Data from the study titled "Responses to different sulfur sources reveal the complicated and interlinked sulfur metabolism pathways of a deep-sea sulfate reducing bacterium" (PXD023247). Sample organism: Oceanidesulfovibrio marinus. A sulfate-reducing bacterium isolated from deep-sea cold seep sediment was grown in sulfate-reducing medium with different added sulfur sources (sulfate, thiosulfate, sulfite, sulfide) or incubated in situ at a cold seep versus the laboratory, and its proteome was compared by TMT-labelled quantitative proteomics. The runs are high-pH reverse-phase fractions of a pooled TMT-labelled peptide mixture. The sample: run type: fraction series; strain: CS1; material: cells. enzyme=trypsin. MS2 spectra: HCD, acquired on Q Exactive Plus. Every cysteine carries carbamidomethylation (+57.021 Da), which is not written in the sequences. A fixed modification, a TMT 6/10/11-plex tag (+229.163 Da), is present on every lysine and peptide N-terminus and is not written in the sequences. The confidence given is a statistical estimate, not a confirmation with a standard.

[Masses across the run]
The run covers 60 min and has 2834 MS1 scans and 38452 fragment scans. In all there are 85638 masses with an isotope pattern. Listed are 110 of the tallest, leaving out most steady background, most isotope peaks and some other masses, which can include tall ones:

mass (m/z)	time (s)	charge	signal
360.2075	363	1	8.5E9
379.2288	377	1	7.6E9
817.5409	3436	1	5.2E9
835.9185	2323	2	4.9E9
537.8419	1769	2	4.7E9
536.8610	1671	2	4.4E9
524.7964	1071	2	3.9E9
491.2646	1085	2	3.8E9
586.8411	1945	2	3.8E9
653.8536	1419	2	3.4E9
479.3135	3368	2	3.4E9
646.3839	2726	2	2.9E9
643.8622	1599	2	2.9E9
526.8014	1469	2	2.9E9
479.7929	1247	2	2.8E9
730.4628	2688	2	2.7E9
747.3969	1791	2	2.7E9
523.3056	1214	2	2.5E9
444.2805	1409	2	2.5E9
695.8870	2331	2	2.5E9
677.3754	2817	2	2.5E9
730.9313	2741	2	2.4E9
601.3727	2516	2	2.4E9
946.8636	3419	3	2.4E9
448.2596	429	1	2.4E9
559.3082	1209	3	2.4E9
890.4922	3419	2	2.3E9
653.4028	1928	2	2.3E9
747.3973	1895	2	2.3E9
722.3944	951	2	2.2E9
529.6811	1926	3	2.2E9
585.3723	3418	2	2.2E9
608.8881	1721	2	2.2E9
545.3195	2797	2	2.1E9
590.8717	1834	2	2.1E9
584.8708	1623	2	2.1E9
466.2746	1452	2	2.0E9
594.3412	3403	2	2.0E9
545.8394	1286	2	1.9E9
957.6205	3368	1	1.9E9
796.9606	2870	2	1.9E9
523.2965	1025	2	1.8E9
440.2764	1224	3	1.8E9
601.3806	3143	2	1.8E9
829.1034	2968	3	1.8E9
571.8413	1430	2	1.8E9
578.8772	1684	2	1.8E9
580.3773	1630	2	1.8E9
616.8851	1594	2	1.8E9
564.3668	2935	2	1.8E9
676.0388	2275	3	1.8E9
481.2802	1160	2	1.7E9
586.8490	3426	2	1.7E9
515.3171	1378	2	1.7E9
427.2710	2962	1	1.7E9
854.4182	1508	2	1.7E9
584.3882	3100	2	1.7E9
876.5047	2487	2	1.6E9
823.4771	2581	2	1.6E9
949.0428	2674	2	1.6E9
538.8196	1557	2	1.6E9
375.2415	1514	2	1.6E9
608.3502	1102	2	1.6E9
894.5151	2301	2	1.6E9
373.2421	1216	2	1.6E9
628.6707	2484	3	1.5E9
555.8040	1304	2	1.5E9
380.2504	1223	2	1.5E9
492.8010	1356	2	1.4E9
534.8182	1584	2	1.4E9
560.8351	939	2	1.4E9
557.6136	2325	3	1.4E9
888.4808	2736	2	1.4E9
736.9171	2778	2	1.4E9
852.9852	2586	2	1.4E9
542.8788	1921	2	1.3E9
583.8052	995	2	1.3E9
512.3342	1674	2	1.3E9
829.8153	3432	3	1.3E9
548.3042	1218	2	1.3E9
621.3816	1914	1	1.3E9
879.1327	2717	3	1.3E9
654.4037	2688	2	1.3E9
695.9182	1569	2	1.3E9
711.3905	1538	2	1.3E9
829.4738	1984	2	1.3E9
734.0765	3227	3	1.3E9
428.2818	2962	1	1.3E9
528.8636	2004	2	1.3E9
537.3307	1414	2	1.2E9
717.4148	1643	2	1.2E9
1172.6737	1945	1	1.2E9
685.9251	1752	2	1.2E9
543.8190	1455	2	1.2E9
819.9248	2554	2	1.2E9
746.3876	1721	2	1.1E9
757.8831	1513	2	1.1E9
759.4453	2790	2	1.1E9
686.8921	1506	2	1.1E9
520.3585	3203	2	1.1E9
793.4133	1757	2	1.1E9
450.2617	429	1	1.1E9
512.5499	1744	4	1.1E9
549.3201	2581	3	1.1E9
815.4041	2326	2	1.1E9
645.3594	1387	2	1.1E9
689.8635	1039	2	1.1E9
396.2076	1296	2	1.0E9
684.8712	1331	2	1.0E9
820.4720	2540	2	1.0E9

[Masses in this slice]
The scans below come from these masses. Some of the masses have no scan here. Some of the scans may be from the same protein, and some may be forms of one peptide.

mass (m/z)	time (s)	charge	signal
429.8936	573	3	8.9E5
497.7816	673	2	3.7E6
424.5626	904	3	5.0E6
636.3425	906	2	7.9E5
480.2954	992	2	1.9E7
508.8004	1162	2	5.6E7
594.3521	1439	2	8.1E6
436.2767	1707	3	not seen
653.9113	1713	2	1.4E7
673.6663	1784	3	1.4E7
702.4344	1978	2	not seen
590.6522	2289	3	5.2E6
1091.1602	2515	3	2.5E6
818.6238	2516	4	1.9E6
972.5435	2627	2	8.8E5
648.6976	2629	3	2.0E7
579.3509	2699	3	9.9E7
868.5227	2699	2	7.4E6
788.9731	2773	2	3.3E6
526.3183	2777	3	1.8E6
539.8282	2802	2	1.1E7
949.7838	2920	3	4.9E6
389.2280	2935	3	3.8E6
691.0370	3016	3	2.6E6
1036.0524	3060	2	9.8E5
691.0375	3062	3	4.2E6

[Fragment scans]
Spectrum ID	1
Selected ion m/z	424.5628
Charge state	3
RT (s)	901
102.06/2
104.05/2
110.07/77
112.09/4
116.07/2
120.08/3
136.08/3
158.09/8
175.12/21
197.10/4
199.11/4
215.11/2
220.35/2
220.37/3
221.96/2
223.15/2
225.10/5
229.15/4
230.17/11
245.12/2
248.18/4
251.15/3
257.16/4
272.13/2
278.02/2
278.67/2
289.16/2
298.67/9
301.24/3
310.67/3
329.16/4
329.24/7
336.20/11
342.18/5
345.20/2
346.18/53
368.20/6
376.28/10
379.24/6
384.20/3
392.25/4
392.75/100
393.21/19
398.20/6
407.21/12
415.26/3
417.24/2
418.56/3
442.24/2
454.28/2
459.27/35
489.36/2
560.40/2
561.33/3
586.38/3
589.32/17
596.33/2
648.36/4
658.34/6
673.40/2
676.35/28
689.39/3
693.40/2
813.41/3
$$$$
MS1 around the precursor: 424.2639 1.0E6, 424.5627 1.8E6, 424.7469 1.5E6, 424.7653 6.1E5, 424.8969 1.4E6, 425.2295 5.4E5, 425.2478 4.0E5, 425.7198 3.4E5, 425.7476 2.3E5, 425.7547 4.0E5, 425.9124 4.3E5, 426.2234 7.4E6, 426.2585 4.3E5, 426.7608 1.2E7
Interpreted peaks:
- 102.06: imm. E
- 104.05: imm. M
- 110.07: imm. H
- 112.09: imm. R-NH3
- 158.09: y1-NH3
- 175.12: y1
- 197.10: internal SH-CO
- 215.11: y2-NH3
- 223.15: internal HL-CO
- 225.10: internal SH
- 230.17: cleaved tag
- 251.15: internal HL
- 272.13: y3-NH3
- 289.16: y3
- 298.67: y6 2+
- 301.24: a1
- 329.16: y4-NH3
- 329.24: b1
- 342.18: y7 2+
- 346.18: y4
- 398.20: b5-H2O 2+
- 407.21: b5 2+
- 418.56: p-H2O 3+
- 442.24: y5-NH3
- 459.27: y5
- 561.33: a3
- 589.32: b3
- 596.33: y6
- 648.36: a4
- 658.34: b4-H2O
- 676.35: b4
- 813.41: b5
ID: VMESHLGGGR - secure, 99%
Source protein: Glycosyltransferase family 4 protein (E8L03_00610, A0ABX6NA89)

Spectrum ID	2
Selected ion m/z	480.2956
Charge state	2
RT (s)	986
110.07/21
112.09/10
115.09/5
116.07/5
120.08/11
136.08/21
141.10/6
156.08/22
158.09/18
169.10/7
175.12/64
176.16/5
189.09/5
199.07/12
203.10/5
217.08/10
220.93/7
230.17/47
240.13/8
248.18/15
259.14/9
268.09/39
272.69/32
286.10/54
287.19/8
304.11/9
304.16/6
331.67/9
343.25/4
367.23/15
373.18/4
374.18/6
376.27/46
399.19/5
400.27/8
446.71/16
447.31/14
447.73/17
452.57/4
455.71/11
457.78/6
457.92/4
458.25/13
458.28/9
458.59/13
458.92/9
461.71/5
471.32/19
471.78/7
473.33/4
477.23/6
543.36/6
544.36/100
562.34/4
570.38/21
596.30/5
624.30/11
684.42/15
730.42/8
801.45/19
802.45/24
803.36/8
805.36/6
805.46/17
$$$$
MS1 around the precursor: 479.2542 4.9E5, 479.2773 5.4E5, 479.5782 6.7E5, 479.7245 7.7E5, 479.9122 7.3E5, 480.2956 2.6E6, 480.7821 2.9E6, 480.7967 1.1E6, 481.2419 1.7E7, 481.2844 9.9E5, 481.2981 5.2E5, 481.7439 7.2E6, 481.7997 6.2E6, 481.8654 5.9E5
Interpreted peaks:
- 112.09: imm. R-NH3
- 158.09: y1-NH3
- 175.12: y1
- 230.17: cleaved tag
- 259.14: y2-NH3
- 287.19: b1
- 373.18: y3-NH3
- 400.27: b2
- 471.32: b3
- 471.78: p-NH3 2+
- 570.38: b4
- 684.42: b5
ID: GLAVNTR - secure, 99%
Source protein: Sensory/regulatory protein RpfC (DQK91_20235, A0A6P1ZCD9)

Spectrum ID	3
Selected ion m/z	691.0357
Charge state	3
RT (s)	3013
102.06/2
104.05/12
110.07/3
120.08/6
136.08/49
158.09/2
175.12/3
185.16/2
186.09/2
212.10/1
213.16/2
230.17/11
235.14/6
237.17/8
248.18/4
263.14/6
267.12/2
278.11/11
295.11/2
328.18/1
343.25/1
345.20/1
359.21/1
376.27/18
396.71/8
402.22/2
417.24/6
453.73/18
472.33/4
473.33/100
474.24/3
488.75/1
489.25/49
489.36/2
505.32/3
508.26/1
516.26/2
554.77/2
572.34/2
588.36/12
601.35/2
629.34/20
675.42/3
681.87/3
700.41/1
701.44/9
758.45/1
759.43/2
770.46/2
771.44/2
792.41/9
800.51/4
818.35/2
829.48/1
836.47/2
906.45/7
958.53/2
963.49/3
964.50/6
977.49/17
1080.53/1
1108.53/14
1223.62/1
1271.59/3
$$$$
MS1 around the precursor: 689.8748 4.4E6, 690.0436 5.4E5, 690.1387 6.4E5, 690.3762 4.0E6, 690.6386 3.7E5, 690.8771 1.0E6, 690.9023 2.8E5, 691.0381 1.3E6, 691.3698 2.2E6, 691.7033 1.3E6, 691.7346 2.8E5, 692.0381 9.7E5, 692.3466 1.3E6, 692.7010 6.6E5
Interpreted peaks:
- 104.05: imm. M
- 136.08: imm. Y
- 158.09: internal NA-CO
- 185.16: internal VL-CO
- 186.09: internal NA
- 213.16: internal VL
- 230.17: cleaved tag
- 235.14: internal YV-CO
- 237.17: y2 2+
- 263.14: internal YV
- 267.12: internal MY-CO
- 278.11: internal YN
- 295.11: internal MY
- 328.18: internal VLD
- 376.27: y1
- 402.22: b2
- 473.33: y2
- 516.26: b4
- 588.36: y3
- 601.35: a5
- 629.34: b5
- 701.44: y4
- 792.41: b6
- 800.51: y5
- 906.45: b7
- 977.49: b8
- 1080.53: a9
- 1108.53: b9
- 1271.59: b10
ID: GDGGLYNAMYVLDPK - secure, 99%
Source protein: Nitrilase (E8L03_09590, A0ABX6NGA2) (or a close relative)

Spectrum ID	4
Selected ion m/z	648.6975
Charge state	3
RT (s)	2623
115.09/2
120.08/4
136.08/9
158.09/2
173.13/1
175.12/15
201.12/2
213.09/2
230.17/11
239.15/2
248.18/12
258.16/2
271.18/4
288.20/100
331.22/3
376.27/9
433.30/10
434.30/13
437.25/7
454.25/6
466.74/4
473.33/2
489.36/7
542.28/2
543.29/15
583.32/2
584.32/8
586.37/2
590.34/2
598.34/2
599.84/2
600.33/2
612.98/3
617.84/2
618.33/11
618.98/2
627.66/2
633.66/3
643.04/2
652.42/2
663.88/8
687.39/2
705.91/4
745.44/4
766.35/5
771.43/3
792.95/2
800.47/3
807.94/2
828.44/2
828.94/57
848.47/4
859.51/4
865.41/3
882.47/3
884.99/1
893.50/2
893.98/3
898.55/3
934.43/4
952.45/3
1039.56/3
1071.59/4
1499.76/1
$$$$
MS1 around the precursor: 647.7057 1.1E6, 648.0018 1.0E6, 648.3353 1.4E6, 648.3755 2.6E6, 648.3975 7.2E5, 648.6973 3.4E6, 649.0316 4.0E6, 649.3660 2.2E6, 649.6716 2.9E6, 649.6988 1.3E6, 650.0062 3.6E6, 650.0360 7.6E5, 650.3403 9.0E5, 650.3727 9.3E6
Interpreted peaks:
- 158.09: y1-NH3
- 175.12: y1
- 213.09: internal PD
- 230.17: cleaved tag
- 271.18: y2-NH3
- 288.20: y2
- 331.22: b1
- 437.25: b6 2+
- 543.29: b8 2+
- 590.34: a4
- 599.84: b9 2+
- 600.33: b9 2+ isotope
- 618.33: b4
- 663.88: y11 2+
- 705.91: b11 2+
- 771.43: b12 2+
- 828.94: b13 2+
- 859.51: y7
- 1071.59: y9
ID: TTGEVRPDLVLMDIR - secure, 99%
Source protein: Sensory/regulatory protein RpfC (DQK91_20235, A0A6P1ZCD9)
Probably mixed in: EYEDVSIDDYLK [z=3] - y1 376.27, y2 489.36, y3 652.42, b4 766.35, b5 865.41, y5 882.47, b6 952.45

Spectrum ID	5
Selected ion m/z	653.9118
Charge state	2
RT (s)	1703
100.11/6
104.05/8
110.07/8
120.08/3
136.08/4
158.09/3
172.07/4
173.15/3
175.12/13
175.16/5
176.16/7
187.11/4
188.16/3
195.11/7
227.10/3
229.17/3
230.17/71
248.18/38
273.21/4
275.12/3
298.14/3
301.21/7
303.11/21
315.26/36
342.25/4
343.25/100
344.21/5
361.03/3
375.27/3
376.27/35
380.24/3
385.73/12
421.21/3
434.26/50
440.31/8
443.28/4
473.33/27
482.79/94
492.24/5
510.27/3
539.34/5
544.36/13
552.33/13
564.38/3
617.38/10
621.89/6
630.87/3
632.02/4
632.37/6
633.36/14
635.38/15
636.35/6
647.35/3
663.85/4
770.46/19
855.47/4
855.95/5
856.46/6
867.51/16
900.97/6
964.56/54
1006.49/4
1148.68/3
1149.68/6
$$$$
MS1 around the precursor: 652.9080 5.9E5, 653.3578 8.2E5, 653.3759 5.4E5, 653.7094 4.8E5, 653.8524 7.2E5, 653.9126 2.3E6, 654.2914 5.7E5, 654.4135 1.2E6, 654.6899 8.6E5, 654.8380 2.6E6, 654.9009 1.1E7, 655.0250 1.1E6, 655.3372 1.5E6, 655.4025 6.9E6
Interpreted peaks:
- 195.11: internal PP
- 227.10: internal PE
- 230.17: cleaved tag
- 298.14: internal PEA
- 315.26: a1
- 343.25: b1
- 376.27: y1
- 385.73: y5 2+
- 421.21: internal PPPE
- 434.26: y6 2+
- 440.31: b2
- 473.33: y2
- 482.79: y7 2+
- 492.24: internal PPPEA
- 544.36: y3
- 770.46: y5
- 867.51: y6
- 964.56: y7
ID: LPPPEAPK - secure, 99%
Source protein: ABC transporter ATP-binding protein (DQK91_13675, A0A6P1ZGS9)

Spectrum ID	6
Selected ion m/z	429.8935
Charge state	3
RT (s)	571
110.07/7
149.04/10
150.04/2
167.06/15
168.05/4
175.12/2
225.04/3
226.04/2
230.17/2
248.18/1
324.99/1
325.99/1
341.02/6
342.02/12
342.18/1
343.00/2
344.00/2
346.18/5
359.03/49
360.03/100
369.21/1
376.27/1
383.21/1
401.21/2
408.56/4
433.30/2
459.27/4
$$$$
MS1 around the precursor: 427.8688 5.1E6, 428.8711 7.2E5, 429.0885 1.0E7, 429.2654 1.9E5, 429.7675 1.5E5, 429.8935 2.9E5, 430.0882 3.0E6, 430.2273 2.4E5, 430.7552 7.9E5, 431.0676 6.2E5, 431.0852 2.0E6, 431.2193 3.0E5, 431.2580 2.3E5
Compared with scan 1, the neutral mass is about 15.99 Da heavier. Shared peaks include that scan's y1, y4, y5 and y7 2+.
Interpreted peaks:
- 110.07: imm. H
- 175.12: y1
- 230.17: cleaved tag
- 342.18: y7 2+
- 346.18: y4
- 408.56: p-CH4SO 3+
- 459.27: y5
ID: VM(ox)ESHLGGGR - probable, 90%
Source protein: Glycosyltransferase family 4 protein (E8L03_00610, A0ABX6NA89)

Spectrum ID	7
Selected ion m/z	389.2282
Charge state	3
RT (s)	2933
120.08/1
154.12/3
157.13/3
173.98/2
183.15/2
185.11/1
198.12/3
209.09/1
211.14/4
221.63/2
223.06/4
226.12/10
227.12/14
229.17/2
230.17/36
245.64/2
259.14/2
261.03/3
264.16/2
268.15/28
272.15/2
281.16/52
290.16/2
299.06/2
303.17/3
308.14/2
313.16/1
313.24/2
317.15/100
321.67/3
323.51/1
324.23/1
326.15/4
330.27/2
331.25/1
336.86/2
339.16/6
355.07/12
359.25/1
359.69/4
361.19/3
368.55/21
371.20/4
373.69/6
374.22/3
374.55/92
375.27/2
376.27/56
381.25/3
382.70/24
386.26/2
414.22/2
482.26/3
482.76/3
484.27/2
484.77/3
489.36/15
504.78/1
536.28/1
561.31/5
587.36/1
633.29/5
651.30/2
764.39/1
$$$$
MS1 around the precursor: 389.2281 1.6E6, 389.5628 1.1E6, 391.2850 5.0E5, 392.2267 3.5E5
Interpreted peaks: none
ID: none found

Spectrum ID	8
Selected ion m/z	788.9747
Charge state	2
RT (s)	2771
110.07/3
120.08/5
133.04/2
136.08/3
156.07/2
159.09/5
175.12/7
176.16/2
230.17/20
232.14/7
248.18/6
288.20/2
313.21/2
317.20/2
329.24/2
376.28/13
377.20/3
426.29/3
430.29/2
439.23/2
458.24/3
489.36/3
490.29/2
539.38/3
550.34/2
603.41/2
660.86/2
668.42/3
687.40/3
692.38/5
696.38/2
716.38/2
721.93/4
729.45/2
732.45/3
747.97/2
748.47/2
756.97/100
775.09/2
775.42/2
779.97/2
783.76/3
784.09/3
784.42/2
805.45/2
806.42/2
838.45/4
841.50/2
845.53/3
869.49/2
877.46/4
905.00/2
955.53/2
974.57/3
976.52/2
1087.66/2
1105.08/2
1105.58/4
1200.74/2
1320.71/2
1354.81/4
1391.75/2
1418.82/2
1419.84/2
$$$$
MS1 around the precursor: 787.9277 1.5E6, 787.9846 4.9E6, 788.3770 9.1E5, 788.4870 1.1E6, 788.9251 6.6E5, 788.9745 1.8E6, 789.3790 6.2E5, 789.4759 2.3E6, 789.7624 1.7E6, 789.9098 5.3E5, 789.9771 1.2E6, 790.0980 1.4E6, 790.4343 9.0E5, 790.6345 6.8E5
Interpreted peaks:
- 230.17: cleaved tag
- 376.28: y1
- 377.20: b1
- 426.29: b2-CH4SO
- 489.36: y2
- 490.29: b2
- 539.38: b3-CH4SO
- 603.41: y3
- 668.42: b4-CH4SO
- 732.45: y4
- 756.97: p-CH4SO 2+
- 779.97: p-H2O 2+
- 845.53: y5
- 974.57: y6
- 1087.66: y7
- 1200.74: y8
ID: M(ox)LLEIENLK - probable, 90%
Source protein: ABC transporter ATP-binding protein (DQK91_13675, A0A6P1ZGS9)

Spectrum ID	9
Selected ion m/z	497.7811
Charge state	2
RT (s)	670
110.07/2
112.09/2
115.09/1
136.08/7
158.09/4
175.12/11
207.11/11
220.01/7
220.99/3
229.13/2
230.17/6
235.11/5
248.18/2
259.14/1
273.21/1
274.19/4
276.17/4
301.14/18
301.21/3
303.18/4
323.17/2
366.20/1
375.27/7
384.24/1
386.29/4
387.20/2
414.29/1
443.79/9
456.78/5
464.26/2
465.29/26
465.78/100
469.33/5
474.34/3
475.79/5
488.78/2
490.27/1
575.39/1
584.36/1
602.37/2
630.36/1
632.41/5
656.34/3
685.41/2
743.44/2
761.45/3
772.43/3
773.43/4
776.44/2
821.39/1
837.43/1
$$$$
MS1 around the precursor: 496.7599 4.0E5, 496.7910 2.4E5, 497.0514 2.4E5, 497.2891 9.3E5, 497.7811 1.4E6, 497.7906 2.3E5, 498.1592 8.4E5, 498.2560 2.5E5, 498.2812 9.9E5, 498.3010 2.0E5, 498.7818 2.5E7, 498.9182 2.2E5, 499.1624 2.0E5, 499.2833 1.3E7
Interpreted peaks:
- 112.09: imm. R-NH3
- 158.09: y1-NH3
- 175.12: y1
- 229.13: y2-NH3
- 230.17: cleaved tag
- 273.21: a1
- 301.21: b1
- 386.29: a2
- 414.29: b2
- 465.78: p-CH4SO 2+
- 488.78: p-H2O 2+
- 584.36: b4-H2O
- 602.37: b4
- 630.36: y6-CH4SO
- 685.41: b5-CH4SO
ID: AISTM(ox)AR - probable, 90%
Source protein: Sensory/regulatory protein RpfC (DQK91_20235, A0A6P1ZCD9)

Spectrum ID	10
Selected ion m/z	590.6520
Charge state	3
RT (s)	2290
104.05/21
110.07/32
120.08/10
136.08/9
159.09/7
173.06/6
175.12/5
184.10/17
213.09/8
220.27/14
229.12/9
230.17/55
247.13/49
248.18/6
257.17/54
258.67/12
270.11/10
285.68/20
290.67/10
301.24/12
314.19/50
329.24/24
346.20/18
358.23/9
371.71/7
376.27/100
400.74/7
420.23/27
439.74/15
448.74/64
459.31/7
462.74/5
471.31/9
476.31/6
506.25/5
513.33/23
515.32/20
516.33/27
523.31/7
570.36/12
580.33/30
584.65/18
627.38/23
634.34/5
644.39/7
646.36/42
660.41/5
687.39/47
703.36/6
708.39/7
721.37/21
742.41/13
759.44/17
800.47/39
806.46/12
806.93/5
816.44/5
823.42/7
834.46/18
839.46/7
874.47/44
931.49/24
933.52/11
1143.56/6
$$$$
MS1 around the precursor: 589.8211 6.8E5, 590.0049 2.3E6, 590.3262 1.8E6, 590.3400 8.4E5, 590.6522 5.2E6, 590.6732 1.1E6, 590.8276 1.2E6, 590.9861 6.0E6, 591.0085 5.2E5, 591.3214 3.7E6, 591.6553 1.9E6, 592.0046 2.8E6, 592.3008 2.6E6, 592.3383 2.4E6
Interpreted peaks:
- 104.05: imm. M
- 110.07: imm. H
- 159.09: imm. W
- 173.06: internal DG
- 213.09: internal PD
- 229.12: internal LD
- 230.17: cleaved tag
- 257.17: y2 2+
- 270.11: internal DGP
- 285.68: y3 2+
- 301.24: a1
- 314.19: y4 2+
- 329.24: b1
- 371.71: y5 2+
- 376.27: y1
- 420.23: y6 2+
- 439.74: y7-H2O 2+
- 448.74: y7 2+
- 506.25: y8 2+
- 513.33: y2
- 515.32: b2
- 570.36: y3
- 584.65: p-H2O 3+
- 627.38: y4
- 646.36: b3
- 742.41: y5
- 759.44: b4
- 839.46: y6
- 874.47: b5
- 931.49: b6
- 1143.56: b8
ID: VWMLDGPDGGHK - secure, 99%
Source protein: DUF4340 domain-containing protein (E8L03_16265, A0ABX6NL71)

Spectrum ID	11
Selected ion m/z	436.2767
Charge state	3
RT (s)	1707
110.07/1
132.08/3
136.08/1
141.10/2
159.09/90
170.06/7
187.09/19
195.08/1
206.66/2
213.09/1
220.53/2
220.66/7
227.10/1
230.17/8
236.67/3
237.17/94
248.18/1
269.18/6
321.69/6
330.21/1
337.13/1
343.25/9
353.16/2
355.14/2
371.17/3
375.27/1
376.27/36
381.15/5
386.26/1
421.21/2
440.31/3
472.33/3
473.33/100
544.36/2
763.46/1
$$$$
The same neutral mass as scan 5, at another charge and at about the same time. Shared peaks include scan 5's b1, b2, y1, y2 and y3.
Interpreted peaks:
- 227.10: internal PE
- 230.17: cleaved tag
- 237.17: y2 2+
- 343.25: b1
- 376.27: y1
- 421.21: internal PPPE
- 440.31: b2
- 473.33: y2
- 544.36: y3
- 763.46: b5
ID: LPPPEAPK - secure, 99%
Source protein: ABC transporter ATP-binding protein (DQK91_13675, A0A6P1ZGS9)

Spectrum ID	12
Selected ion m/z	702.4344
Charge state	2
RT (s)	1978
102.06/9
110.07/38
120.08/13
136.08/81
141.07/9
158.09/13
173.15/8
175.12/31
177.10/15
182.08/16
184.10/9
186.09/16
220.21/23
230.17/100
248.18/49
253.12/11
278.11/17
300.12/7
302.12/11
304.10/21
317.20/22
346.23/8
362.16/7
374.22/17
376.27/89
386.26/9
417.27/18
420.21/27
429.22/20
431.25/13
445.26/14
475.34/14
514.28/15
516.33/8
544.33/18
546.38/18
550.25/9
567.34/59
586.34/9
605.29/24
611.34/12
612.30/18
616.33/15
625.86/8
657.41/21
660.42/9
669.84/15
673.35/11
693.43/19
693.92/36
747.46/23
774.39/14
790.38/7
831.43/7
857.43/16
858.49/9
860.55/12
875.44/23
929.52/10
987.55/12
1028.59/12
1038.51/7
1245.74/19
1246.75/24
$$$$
Interpreted peaks:
- 230.17: cleaved tag
- 317.20: b1
- 376.27: y1
- 431.25: b2
- 475.34: y2
- 516.33: a3
- 544.33: b3
- 546.38: y3
- 657.41: b4
- 660.42: y4
- 693.43: p-H2O 2+
- 693.92: p-NH3 2+
- 747.46: y5
- 858.49: b6
- 860.55: y6
- 929.52: b7
- 1028.59: b8
ID: SNLLSNAVK - secure, 99%
Source protein: Sensory/regulatory protein RpfC (DQK91_20235, A0A6P1ZCD9)

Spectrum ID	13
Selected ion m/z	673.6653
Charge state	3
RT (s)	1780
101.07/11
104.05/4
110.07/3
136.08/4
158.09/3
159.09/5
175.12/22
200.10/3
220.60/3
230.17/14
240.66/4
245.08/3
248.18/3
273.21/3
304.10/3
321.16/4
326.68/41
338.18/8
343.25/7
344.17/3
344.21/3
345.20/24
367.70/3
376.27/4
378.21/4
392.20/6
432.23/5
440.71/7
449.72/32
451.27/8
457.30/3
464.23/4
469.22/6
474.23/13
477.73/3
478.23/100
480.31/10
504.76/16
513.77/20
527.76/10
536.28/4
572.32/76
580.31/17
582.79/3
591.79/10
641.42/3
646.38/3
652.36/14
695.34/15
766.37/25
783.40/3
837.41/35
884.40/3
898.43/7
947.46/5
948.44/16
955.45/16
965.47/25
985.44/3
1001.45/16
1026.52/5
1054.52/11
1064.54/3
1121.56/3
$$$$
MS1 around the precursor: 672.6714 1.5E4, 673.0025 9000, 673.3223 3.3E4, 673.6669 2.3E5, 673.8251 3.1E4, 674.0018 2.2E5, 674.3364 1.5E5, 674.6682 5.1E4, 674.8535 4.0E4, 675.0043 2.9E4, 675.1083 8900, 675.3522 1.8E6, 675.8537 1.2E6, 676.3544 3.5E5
Interpreted peaks:
- 101.07: imm. Q
- 104.05: imm. M
- 110.07: imm. H
- 136.08: imm. Y
- 158.09: y1-NH3
- 175.12: y1
- 200.10: internal QA
- 230.17: cleaved tag
- 240.66: b2 2+
- 245.08: internal DE
- 304.10: internal GDM
- 321.16: y2-NH3
- 326.68: b4 2+
- 338.18: y2
- 343.25: b1
- 392.20: b5 2+
- 440.71: b6-H2O 2+
- 449.72: b6 2+
- 451.27: y3
- 469.22: b7-H2O 2+
- 474.23: y8-H2O 2+
- 478.23: b7 2+
- 480.31: b2
- 527.76: b8 2+
- 580.31: y4
- 582.79: b9-H2O 2+
- 591.79: b9 2+
- 652.36: b4
- 695.34: y5
- 766.37: y6
- 783.40: b5
- 837.41: y7
- 898.43: b6
- 947.46: y8-H2O
- 948.44: y8-NH3
- 955.45: b7
- 965.47: y8
- 1026.52: a8
- 1054.52: b8
- 1064.54: y9
- 1121.56: y10
ID: LHGDMDGVQAADEIYR - secure, 99%
Source protein: Sensory/regulatory protein RpfC (DQK91_20235, A0A6P1ZCD9)

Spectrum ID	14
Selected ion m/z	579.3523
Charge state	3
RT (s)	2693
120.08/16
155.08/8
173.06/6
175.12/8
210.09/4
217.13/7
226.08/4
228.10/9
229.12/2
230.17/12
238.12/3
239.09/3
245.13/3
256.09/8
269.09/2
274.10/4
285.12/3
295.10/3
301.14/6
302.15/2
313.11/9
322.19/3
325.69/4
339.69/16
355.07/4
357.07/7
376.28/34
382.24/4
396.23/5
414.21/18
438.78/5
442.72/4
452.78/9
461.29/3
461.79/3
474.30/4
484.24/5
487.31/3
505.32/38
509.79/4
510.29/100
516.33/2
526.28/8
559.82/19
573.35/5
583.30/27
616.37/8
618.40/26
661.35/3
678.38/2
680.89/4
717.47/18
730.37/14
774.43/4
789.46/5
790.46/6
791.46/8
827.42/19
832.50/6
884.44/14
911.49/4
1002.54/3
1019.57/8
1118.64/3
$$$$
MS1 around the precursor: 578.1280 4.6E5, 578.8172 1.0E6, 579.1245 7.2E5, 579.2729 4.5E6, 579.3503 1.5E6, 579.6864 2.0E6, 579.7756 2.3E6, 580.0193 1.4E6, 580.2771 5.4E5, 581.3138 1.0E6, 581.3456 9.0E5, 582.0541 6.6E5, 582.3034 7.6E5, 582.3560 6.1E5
Interpreted peaks:
- 229.12: internal LD
- 230.17: cleaved tag
- 339.69: b3 2+
- 376.28: y1
- 396.23: b4 2+
- 452.78: b5 2+
- 487.31: y2-H2O
- 505.32: y2
- 510.29: b6 2+
- 559.82: b7 2+
- 573.35: p-H2O 3+
- 616.37: b8 2+
- 618.40: y3
- 661.35: b3-NH3
- 678.38: b3
- 680.89: b9 2+
- 717.47: y4
- 774.43: b4-NH3
- 791.46: b4
- 832.50: y5
- 1002.54: b6-NH3
- 1019.57: b6
- 1118.64: b7
ID: RYEILDVLEK - secure, 99%
Source protein: Uncharacterized protein (DQK91_08250, A0A6P1ZKW6)

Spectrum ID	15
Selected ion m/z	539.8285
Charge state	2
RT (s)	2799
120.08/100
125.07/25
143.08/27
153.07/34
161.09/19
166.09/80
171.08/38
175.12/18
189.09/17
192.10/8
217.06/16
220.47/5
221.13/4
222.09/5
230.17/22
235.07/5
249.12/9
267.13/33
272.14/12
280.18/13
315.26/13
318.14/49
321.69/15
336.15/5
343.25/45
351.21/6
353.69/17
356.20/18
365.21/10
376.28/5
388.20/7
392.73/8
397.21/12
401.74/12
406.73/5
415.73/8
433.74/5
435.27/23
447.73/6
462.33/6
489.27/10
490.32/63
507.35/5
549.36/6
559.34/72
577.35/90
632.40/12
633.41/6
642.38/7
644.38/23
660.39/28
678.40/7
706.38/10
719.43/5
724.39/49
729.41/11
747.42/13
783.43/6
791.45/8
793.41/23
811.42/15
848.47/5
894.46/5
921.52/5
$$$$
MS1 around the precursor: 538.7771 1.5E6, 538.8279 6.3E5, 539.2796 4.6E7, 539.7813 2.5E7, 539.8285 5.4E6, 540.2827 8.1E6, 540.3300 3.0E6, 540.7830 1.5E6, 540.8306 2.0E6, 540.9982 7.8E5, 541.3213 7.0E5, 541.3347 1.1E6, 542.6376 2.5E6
Interpreted peaks:
- 120.08: imm. F
- 175.12: y1
- 230.17: cleaved tag
- 435.27: y3
- 644.38: b4
- 791.45: b5
ID: SIVDFLR - probable, 85%
Source protein: Glycosyltransferase family 4 protein (E8L03_00610, A0ABX6NA89)

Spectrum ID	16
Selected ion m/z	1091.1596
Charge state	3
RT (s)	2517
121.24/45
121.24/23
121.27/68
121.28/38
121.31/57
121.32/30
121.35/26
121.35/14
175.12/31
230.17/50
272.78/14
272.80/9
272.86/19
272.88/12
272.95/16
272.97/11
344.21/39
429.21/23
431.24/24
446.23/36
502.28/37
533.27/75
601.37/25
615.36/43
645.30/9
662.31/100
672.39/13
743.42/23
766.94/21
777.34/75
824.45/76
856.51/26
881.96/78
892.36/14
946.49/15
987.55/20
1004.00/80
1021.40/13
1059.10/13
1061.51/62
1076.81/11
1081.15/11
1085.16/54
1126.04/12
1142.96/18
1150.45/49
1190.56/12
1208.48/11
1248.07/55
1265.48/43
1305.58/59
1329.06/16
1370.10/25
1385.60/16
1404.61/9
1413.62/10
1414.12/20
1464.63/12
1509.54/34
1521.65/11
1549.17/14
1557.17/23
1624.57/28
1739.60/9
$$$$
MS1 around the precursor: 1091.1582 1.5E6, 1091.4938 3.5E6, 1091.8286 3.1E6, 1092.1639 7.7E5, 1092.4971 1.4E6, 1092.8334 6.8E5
Interpreted peaks:
- 175.12: y1
- 230.17: cleaved tag
- 344.21: b1
- 429.21: y4-NH3
- 431.24: b2
- 446.23: y4
- 502.28: b3
- 533.27: y5
- 615.36: b4
- 662.31: y6
- 672.39: b5
- 743.42: b6
- 766.94: b11 2+
- 777.34: y7
- 824.45: b12 2+
- 856.51: b7
- 881.96: b13 2+
- 892.36: y8
- 946.49: b14 2+
- 987.55: b8
- 1004.00: b15 2+
- 1021.40: y9
- 1061.51: b16 2+
- 1085.16: p-H2O 3+
- 1126.04: b17 2+
- 1142.96: y18 2+
- 1150.45: y10
- 1190.56: b18 2+
- 1208.48: y19 2+
- 1248.07: b19 2+
- 1265.48: y11
- 1305.58: b20 2+
- 1329.06: y22 2+
- 1370.10: b21 2+
- 1385.60: y23 2+
- 1404.61: b22-H2O 2+
- 1413.62: b22 2+
- 1414.12: b22 2+ isotope
- 1464.63: y25 2+
- 1509.54: y13
- 1549.17: b25 2+
- 1624.57: y14
- 1739.60: y15
ID: NSALGALMGMKDDEDDEEDDESPSSR - secure, 99%
Source protein: Uncharacterized protein (DQK91_08250, A0A6P1ZKW6)

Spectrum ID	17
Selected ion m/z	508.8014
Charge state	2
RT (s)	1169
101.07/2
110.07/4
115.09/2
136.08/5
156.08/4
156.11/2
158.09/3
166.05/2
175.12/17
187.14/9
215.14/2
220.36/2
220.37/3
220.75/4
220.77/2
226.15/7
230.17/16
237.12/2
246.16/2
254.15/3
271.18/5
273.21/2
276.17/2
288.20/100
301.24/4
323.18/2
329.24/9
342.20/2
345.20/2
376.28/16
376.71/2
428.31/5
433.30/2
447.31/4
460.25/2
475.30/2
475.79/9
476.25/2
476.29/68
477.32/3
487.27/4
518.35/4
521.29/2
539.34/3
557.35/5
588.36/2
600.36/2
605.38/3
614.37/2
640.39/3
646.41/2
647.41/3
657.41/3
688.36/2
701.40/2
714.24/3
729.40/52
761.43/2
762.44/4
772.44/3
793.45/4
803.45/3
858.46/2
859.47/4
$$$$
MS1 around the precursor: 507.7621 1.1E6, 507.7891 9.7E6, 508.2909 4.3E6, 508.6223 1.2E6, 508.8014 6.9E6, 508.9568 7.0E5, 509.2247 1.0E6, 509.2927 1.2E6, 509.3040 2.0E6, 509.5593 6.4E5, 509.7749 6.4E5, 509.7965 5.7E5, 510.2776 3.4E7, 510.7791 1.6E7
Interpreted peaks:
- 158.09: y1-NH3
- 175.12: y1
- 230.17: cleaved tag
- 271.18: y2-NH3
- 288.20: y2
- 301.24: a1
- 329.24: b1
- 428.31: b2
- 460.25: y4
- 539.34: b3-H2O
- 557.35: b3
- 614.37: b4
- 688.36: y6
- 701.40: a5
- 729.40: b5
ID: VVEGDIR - secure, 99%
Source protein: ABC transporter ATP-binding protein (DQK91_13675, A0A6P1ZGS9)

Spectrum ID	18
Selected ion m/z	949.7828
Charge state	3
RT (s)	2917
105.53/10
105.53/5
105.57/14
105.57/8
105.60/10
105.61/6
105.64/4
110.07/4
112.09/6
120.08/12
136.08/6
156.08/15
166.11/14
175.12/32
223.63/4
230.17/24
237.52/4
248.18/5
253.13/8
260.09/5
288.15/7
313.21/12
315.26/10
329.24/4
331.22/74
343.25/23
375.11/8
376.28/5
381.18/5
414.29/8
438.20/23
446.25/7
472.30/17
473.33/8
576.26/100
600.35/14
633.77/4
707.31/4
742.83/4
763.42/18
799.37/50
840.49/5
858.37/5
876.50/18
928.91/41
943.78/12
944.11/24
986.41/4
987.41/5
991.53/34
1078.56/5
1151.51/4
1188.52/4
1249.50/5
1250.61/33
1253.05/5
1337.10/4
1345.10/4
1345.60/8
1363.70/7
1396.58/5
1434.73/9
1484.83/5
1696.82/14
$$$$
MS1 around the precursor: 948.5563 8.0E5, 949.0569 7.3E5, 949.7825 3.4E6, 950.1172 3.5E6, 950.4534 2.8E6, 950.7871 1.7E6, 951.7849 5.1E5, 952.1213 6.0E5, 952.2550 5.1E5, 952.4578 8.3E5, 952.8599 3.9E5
Interpreted peaks:
- 112.09: imm. R-NH3
- 120.08: imm. F
- 136.08: imm. Y
- 166.11: y2 2+
- 175.12: y1
- 223.63: y3 2+
- 230.17: cleaved tag
- 260.09: internal DSG
- 288.15: y4 2+
- 313.21: y2-H2O
- 315.26: a1
- 331.22: y2
- 343.25: b1
- 375.11: internal DSGD
- 381.18: y6 2+
- 438.20: y7 2+
- 446.25: y3
- 472.30: b2
- 576.26: y9 2+
- 600.35: b3
- 633.77: y10 2+
- 707.31: y11 2+
- 742.83: y12 2+
- 763.42: b4
- 799.37: y13 2+
- 858.37: y7-NH3
- 876.50: b5
- 928.91: y16 2+
- 943.78: p-H2O 3+
- 944.11: p-NH3 3+
- 986.41: y17 2+
- 987.41: y8-NH3
- 991.53: b6
- 1078.56: b7
- 1151.51: y9
- 1188.52: y20 2+
- 1249.50: y10-NH3
- 1250.61: b9
- 1253.05: y21 2+
- 1337.10: b21 2+
- 1363.70: b10
- 1396.58: y11-NH3
- 1434.73: b11
- 1696.82: b13
ID: LEQYIDSGDLAFDFENGEEDRR - secure, 99%
Source protein: Uncharacterized protein (DQK91_08250, A0A6P1ZKW6)

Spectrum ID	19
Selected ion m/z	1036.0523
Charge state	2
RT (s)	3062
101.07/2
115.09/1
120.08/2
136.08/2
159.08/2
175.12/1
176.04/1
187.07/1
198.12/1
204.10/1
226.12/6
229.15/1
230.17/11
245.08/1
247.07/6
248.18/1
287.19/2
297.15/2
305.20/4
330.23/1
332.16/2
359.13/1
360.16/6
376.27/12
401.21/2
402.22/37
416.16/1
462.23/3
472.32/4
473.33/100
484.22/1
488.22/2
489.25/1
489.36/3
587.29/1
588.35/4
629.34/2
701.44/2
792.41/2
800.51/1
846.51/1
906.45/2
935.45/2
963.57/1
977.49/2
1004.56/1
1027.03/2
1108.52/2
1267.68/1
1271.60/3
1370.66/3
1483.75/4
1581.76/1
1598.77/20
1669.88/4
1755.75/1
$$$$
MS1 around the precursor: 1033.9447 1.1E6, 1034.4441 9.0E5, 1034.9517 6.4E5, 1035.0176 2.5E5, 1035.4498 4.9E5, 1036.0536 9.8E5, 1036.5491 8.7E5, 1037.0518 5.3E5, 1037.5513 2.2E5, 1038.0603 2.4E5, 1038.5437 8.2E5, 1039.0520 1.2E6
The same neutral mass as scan 3, at another charge. Recurring here: scan 3's b8, b9, b10, y1, y2, y3, y4 and y5.
Interpreted peaks:
- 136.08: imm. Y
- 230.17: cleaved tag
- 287.19: b1
- 376.27: y1
- 402.22: b2
- 462.23: internal LYNA
- 473.33: y2
- 588.35: y3
- 629.34: b5
- 701.44: y4
- 792.41: b6
- 800.51: y5
- 906.45: b7
- 963.57: y6
- 977.49: b8
- 1108.52: b9
- 1271.60: b10
- 1370.66: b11
- 1483.75: b12
- 1581.76: b13-NH3
- 1598.77: b13
- 1669.88: y13
ID: GDGGLYNAMYVLDPK - secure, 99%
Source protein: Nitrilase (E8L03_09590, A0ABX6NGA2) (or a close relative)

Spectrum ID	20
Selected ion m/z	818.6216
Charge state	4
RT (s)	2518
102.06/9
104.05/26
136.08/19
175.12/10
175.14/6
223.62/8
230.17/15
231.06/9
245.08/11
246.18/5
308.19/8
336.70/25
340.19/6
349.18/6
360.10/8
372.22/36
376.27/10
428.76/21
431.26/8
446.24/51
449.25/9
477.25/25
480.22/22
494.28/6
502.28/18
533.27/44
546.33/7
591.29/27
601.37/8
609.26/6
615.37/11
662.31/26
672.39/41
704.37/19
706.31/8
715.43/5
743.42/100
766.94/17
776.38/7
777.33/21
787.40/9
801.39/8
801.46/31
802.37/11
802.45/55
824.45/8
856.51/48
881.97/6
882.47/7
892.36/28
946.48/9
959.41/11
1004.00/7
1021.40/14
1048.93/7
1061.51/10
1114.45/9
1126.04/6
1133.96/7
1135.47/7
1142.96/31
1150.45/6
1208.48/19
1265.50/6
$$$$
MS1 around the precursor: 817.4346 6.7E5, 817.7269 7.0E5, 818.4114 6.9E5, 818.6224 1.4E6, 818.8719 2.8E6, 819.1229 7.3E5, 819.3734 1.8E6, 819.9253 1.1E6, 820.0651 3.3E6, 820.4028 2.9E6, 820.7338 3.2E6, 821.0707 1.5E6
Same neutral mass as scan 16, in a different charge state and at about the same time. The peaks in common include scan 16's y5, y6, y7, y8, y9, y10, y18 2+ and y19 2+.
Interpreted peaks:
- 102.06: imm. E
- 104.05: imm. M
- 175.12: y1
- 223.62: y4 2+
- 230.17: cleaved tag
- 231.06: internal DD
- 245.08: internal DE
- 349.18: y3
- 360.10: internal DDE
- 446.24: y4
- 502.28: b3
- 533.27: y5
- 546.33: internal GMK
- 615.37: b4
- 662.31: y6
- 672.39: b5
- 715.43: a6
- 743.42: b6
- 766.94: b11 2+
- 777.33: y7
- 824.45: b12 2+
- 856.51: b7
- 881.97: b13 2+
- 882.47: b13 2+ isotope
- 892.36: y8
- 946.48: b14 2+
- 1004.00: b15 2+
- 1021.40: y9
- 1048.93: y16 2+
- 1061.51: b16 2+
- 1114.45: y17 2+
- 1126.04: b17 2+
- 1133.96: y18-H2O 2+
- 1142.96: y18 2+
- 1150.45: y10
- 1208.48: y19 2+
ID: NSALGALMGMKDDEDDEEDDESPSSR - secure, 99%
Source protein: Uncharacterized protein (DQK91_08250, A0A6P1ZKW6)

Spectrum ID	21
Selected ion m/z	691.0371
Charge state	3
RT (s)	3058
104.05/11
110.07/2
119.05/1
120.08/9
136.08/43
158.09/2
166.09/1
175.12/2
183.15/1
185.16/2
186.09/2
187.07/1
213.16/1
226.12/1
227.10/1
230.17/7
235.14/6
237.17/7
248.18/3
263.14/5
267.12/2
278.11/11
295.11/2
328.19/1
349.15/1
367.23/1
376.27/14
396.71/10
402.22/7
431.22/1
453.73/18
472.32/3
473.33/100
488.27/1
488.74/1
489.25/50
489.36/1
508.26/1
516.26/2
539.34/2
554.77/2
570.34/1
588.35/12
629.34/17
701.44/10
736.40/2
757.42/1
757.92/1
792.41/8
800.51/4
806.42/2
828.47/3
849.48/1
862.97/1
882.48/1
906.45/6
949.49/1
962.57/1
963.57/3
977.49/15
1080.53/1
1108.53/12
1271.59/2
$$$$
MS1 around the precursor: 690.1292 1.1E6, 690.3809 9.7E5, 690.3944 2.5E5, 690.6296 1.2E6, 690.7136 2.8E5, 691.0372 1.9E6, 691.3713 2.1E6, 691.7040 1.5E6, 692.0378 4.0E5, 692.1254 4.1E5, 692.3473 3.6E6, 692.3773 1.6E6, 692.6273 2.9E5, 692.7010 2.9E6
Same neutral mass as scan 19, at another charge and at about the same time. Recurring here: that scan's b9, b10, y1, y2, y3, y4, y5 and y6.
Interpreted peaks:
- 104.05: imm. M
- 136.08: imm. Y
- 158.09: internal NA-CO
- 185.16: internal VL-CO
- 186.09: internal NA
- 213.16: internal VL
- 230.17: cleaved tag
- 235.14: internal YV-CO
- 237.17: y2 2+
- 263.14: internal YV
- 267.12: internal MY-CO
- 278.11: internal YN
- 295.11: internal MY
- 328.19: internal VLD
- 349.15: internal YNA
- 376.27: y1
- 402.22: b2
- 473.33: y2
- 516.26: b4
- 570.34: y3-H2O
- 588.35: y3
- 629.34: b5
- 701.44: y4
- 792.41: b6
- 800.51: y5
- 906.45: b7
- 949.49: a8
- 963.57: y6
- 977.49: b8
- 1080.53: a9
- 1108.53: b9
- 1271.59: b10
ID: GDGGLYNAMYVLDPK - secure, 99%
Source protein: Nitrilase (E8L03_09590, A0ABX6NGA2) (or a close relative)

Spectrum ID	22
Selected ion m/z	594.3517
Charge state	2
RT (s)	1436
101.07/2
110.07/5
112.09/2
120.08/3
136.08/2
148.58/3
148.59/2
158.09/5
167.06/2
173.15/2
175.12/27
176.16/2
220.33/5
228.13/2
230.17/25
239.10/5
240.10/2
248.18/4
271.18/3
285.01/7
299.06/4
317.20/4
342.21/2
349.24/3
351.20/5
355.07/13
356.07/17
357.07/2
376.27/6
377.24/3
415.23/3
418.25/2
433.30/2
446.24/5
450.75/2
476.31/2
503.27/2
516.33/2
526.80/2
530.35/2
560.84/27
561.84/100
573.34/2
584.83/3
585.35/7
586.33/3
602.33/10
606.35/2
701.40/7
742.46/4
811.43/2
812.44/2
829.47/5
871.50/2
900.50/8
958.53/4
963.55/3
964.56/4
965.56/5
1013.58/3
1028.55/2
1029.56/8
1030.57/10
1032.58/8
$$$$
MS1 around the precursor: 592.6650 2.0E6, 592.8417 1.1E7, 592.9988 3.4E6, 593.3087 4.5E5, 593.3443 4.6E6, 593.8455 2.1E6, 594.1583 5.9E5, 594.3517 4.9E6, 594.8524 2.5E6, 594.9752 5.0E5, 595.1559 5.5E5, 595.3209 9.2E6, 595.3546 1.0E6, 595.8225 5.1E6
Interpreted peaks:
- 101.07: imm. Q
- 112.09: imm. R-NH3
- 158.09: y1-NH3
- 175.12: y1
- 230.17: cleaved tag
- 271.18: y2-NH3
- 317.20: b1
- 342.21: y3-NH3
- 418.25: a2
- 446.24: b2
- 503.27: b3
- 585.35: p-H2O 2+
- 602.33: b4
- 701.40: b5
- 742.46: y7
- 812.44: b6-NH3
- 829.47: b6
- 871.50: y8
- 900.50: b7
- 1013.58: b8
ID: SEGVVQALR - secure, 99%
Source protein: Glycosyltransferase family 4 protein (E8L03_00610, A0ABX6NA89)

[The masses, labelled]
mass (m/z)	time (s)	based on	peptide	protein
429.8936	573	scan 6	VM(ox)ESHLGGGR	Glycosyltransferase family 4 protein (A0ABX6NA89)
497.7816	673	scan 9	AISTM(ox)AR	Sensory/regulatory protein RpfC (A0A6P1ZCD9)
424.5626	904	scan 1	VMESHLGGGR	Glycosyltransferase family 4 protein (A0ABX6NA89)
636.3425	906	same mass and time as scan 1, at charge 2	VMESHLGGGR	Glycosyltransferase family 4 protein (A0ABX6NA89)
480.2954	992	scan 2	GLAVNTR	Sensory/regulatory protein RpfC (A0A6P1ZCD9)
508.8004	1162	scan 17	VVEGDIR	ABC transporter ATP-binding protein (A0A6P1ZGS9)
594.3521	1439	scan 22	SEGVVQALR	Glycosyltransferase family 4 protein (A0ABX6NA89)
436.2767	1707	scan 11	LPPPEAPK	ABC transporter ATP-binding protein (A0A6P1ZGS9)
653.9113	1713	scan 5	LPPPEAPK	ABC transporter ATP-binding protein (A0A6P1ZGS9)
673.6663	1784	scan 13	LHGDMDGVQAADEIYR	Sensory/regulatory protein RpfC (A0A6P1ZCD9)
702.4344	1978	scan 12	SNLLSNAVK	Sensory/regulatory protein RpfC (A0A6P1ZCD9)
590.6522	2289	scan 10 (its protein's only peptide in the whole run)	VWMLDGPDGGHK	DUF4340 domain-containing protein (A0ABX6NL71) (rests on one peptide)
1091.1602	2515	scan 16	NSALGALMGMKDDEDDEEDDESPSSR	Uncharacterized protein (A0A6P1ZKW6)
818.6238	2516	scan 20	NSALGALMGMKDDEDDEEDDESPSSR	Uncharacterized protein (A0A6P1ZKW6)
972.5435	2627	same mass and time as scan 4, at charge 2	TTGEVRPDLVLMDIR	Sensory/regulatory protein RpfC (A0A6P1ZCD9)
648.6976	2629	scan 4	TTGEVRPDLVLMDIR	Sensory/regulatory protein RpfC (A0A6P1ZCD9)
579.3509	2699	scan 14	RYEILDVLEK	Uncharacterized protein (A0A6P1ZKW6)
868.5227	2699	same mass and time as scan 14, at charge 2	RYEILDVLEK	Uncharacterized protein (A0A6P1ZKW6)
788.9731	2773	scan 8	M(ox)LLEIENLK	ABC transporter ATP-binding protein (A0A6P1ZGS9)
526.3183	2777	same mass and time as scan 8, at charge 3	M(ox)LLEIENLK	ABC transporter ATP-binding protein (A0A6P1ZGS9)
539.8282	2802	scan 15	SIVDFLR	Glycosyltransferase family 4 protein (A0ABX6NA89)
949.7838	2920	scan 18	LEQYIDSGDLAFDFENGEEDRR	Uncharacterized protein (A0A6P1ZKW6)
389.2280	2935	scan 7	unassigned	-
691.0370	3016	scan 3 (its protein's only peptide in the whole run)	GDGGLYNAMYVLDPK	Nitrilase (A0ABX6NGA2) (or a close relative) (rests on one peptide)
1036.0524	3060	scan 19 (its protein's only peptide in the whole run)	GDGGLYNAMYVLDPK	Nitrilase (A0ABX6NGA2) (or a close relative) (rests on one peptide)
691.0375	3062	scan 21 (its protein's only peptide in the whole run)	GDGGLYNAMYVLDPK	Nitrilase (A0ABX6NGA2) (or a close relative) (rests on one peptide)

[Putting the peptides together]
- Scans 1, 6, 15 and 22: 3 peptides of Glycosyltransferase family 4 protein (E8L03_00610, A0ABX6NA89). These scans cover residues 26-32, 203-211 and 363-372 of its 389 residues.
- Scans 2, 4, 9, 12 and 13: 5 peptides of Sensory/regulatory protein RpfC (DQK91_20235, A0A6P1ZCD9). These scans cover residues 49-79, 234-240, 243-249 and 270-278 of its 539 residues.
- Scans 5, 8, 11 and 17: 3 peptides of ABC transporter ATP-binding protein (DQK91_13675, A0A6P1ZGS9). These scans cover residues 1-9 and 51-65 of its 242 residues.
- Scans 14, 16, 18 and 20: 3 peptides of Uncharacterized protein (DQK91_08250, A0A6P1ZKW6). These scans cover residues 10-40 and 59-84 of its 87 residues.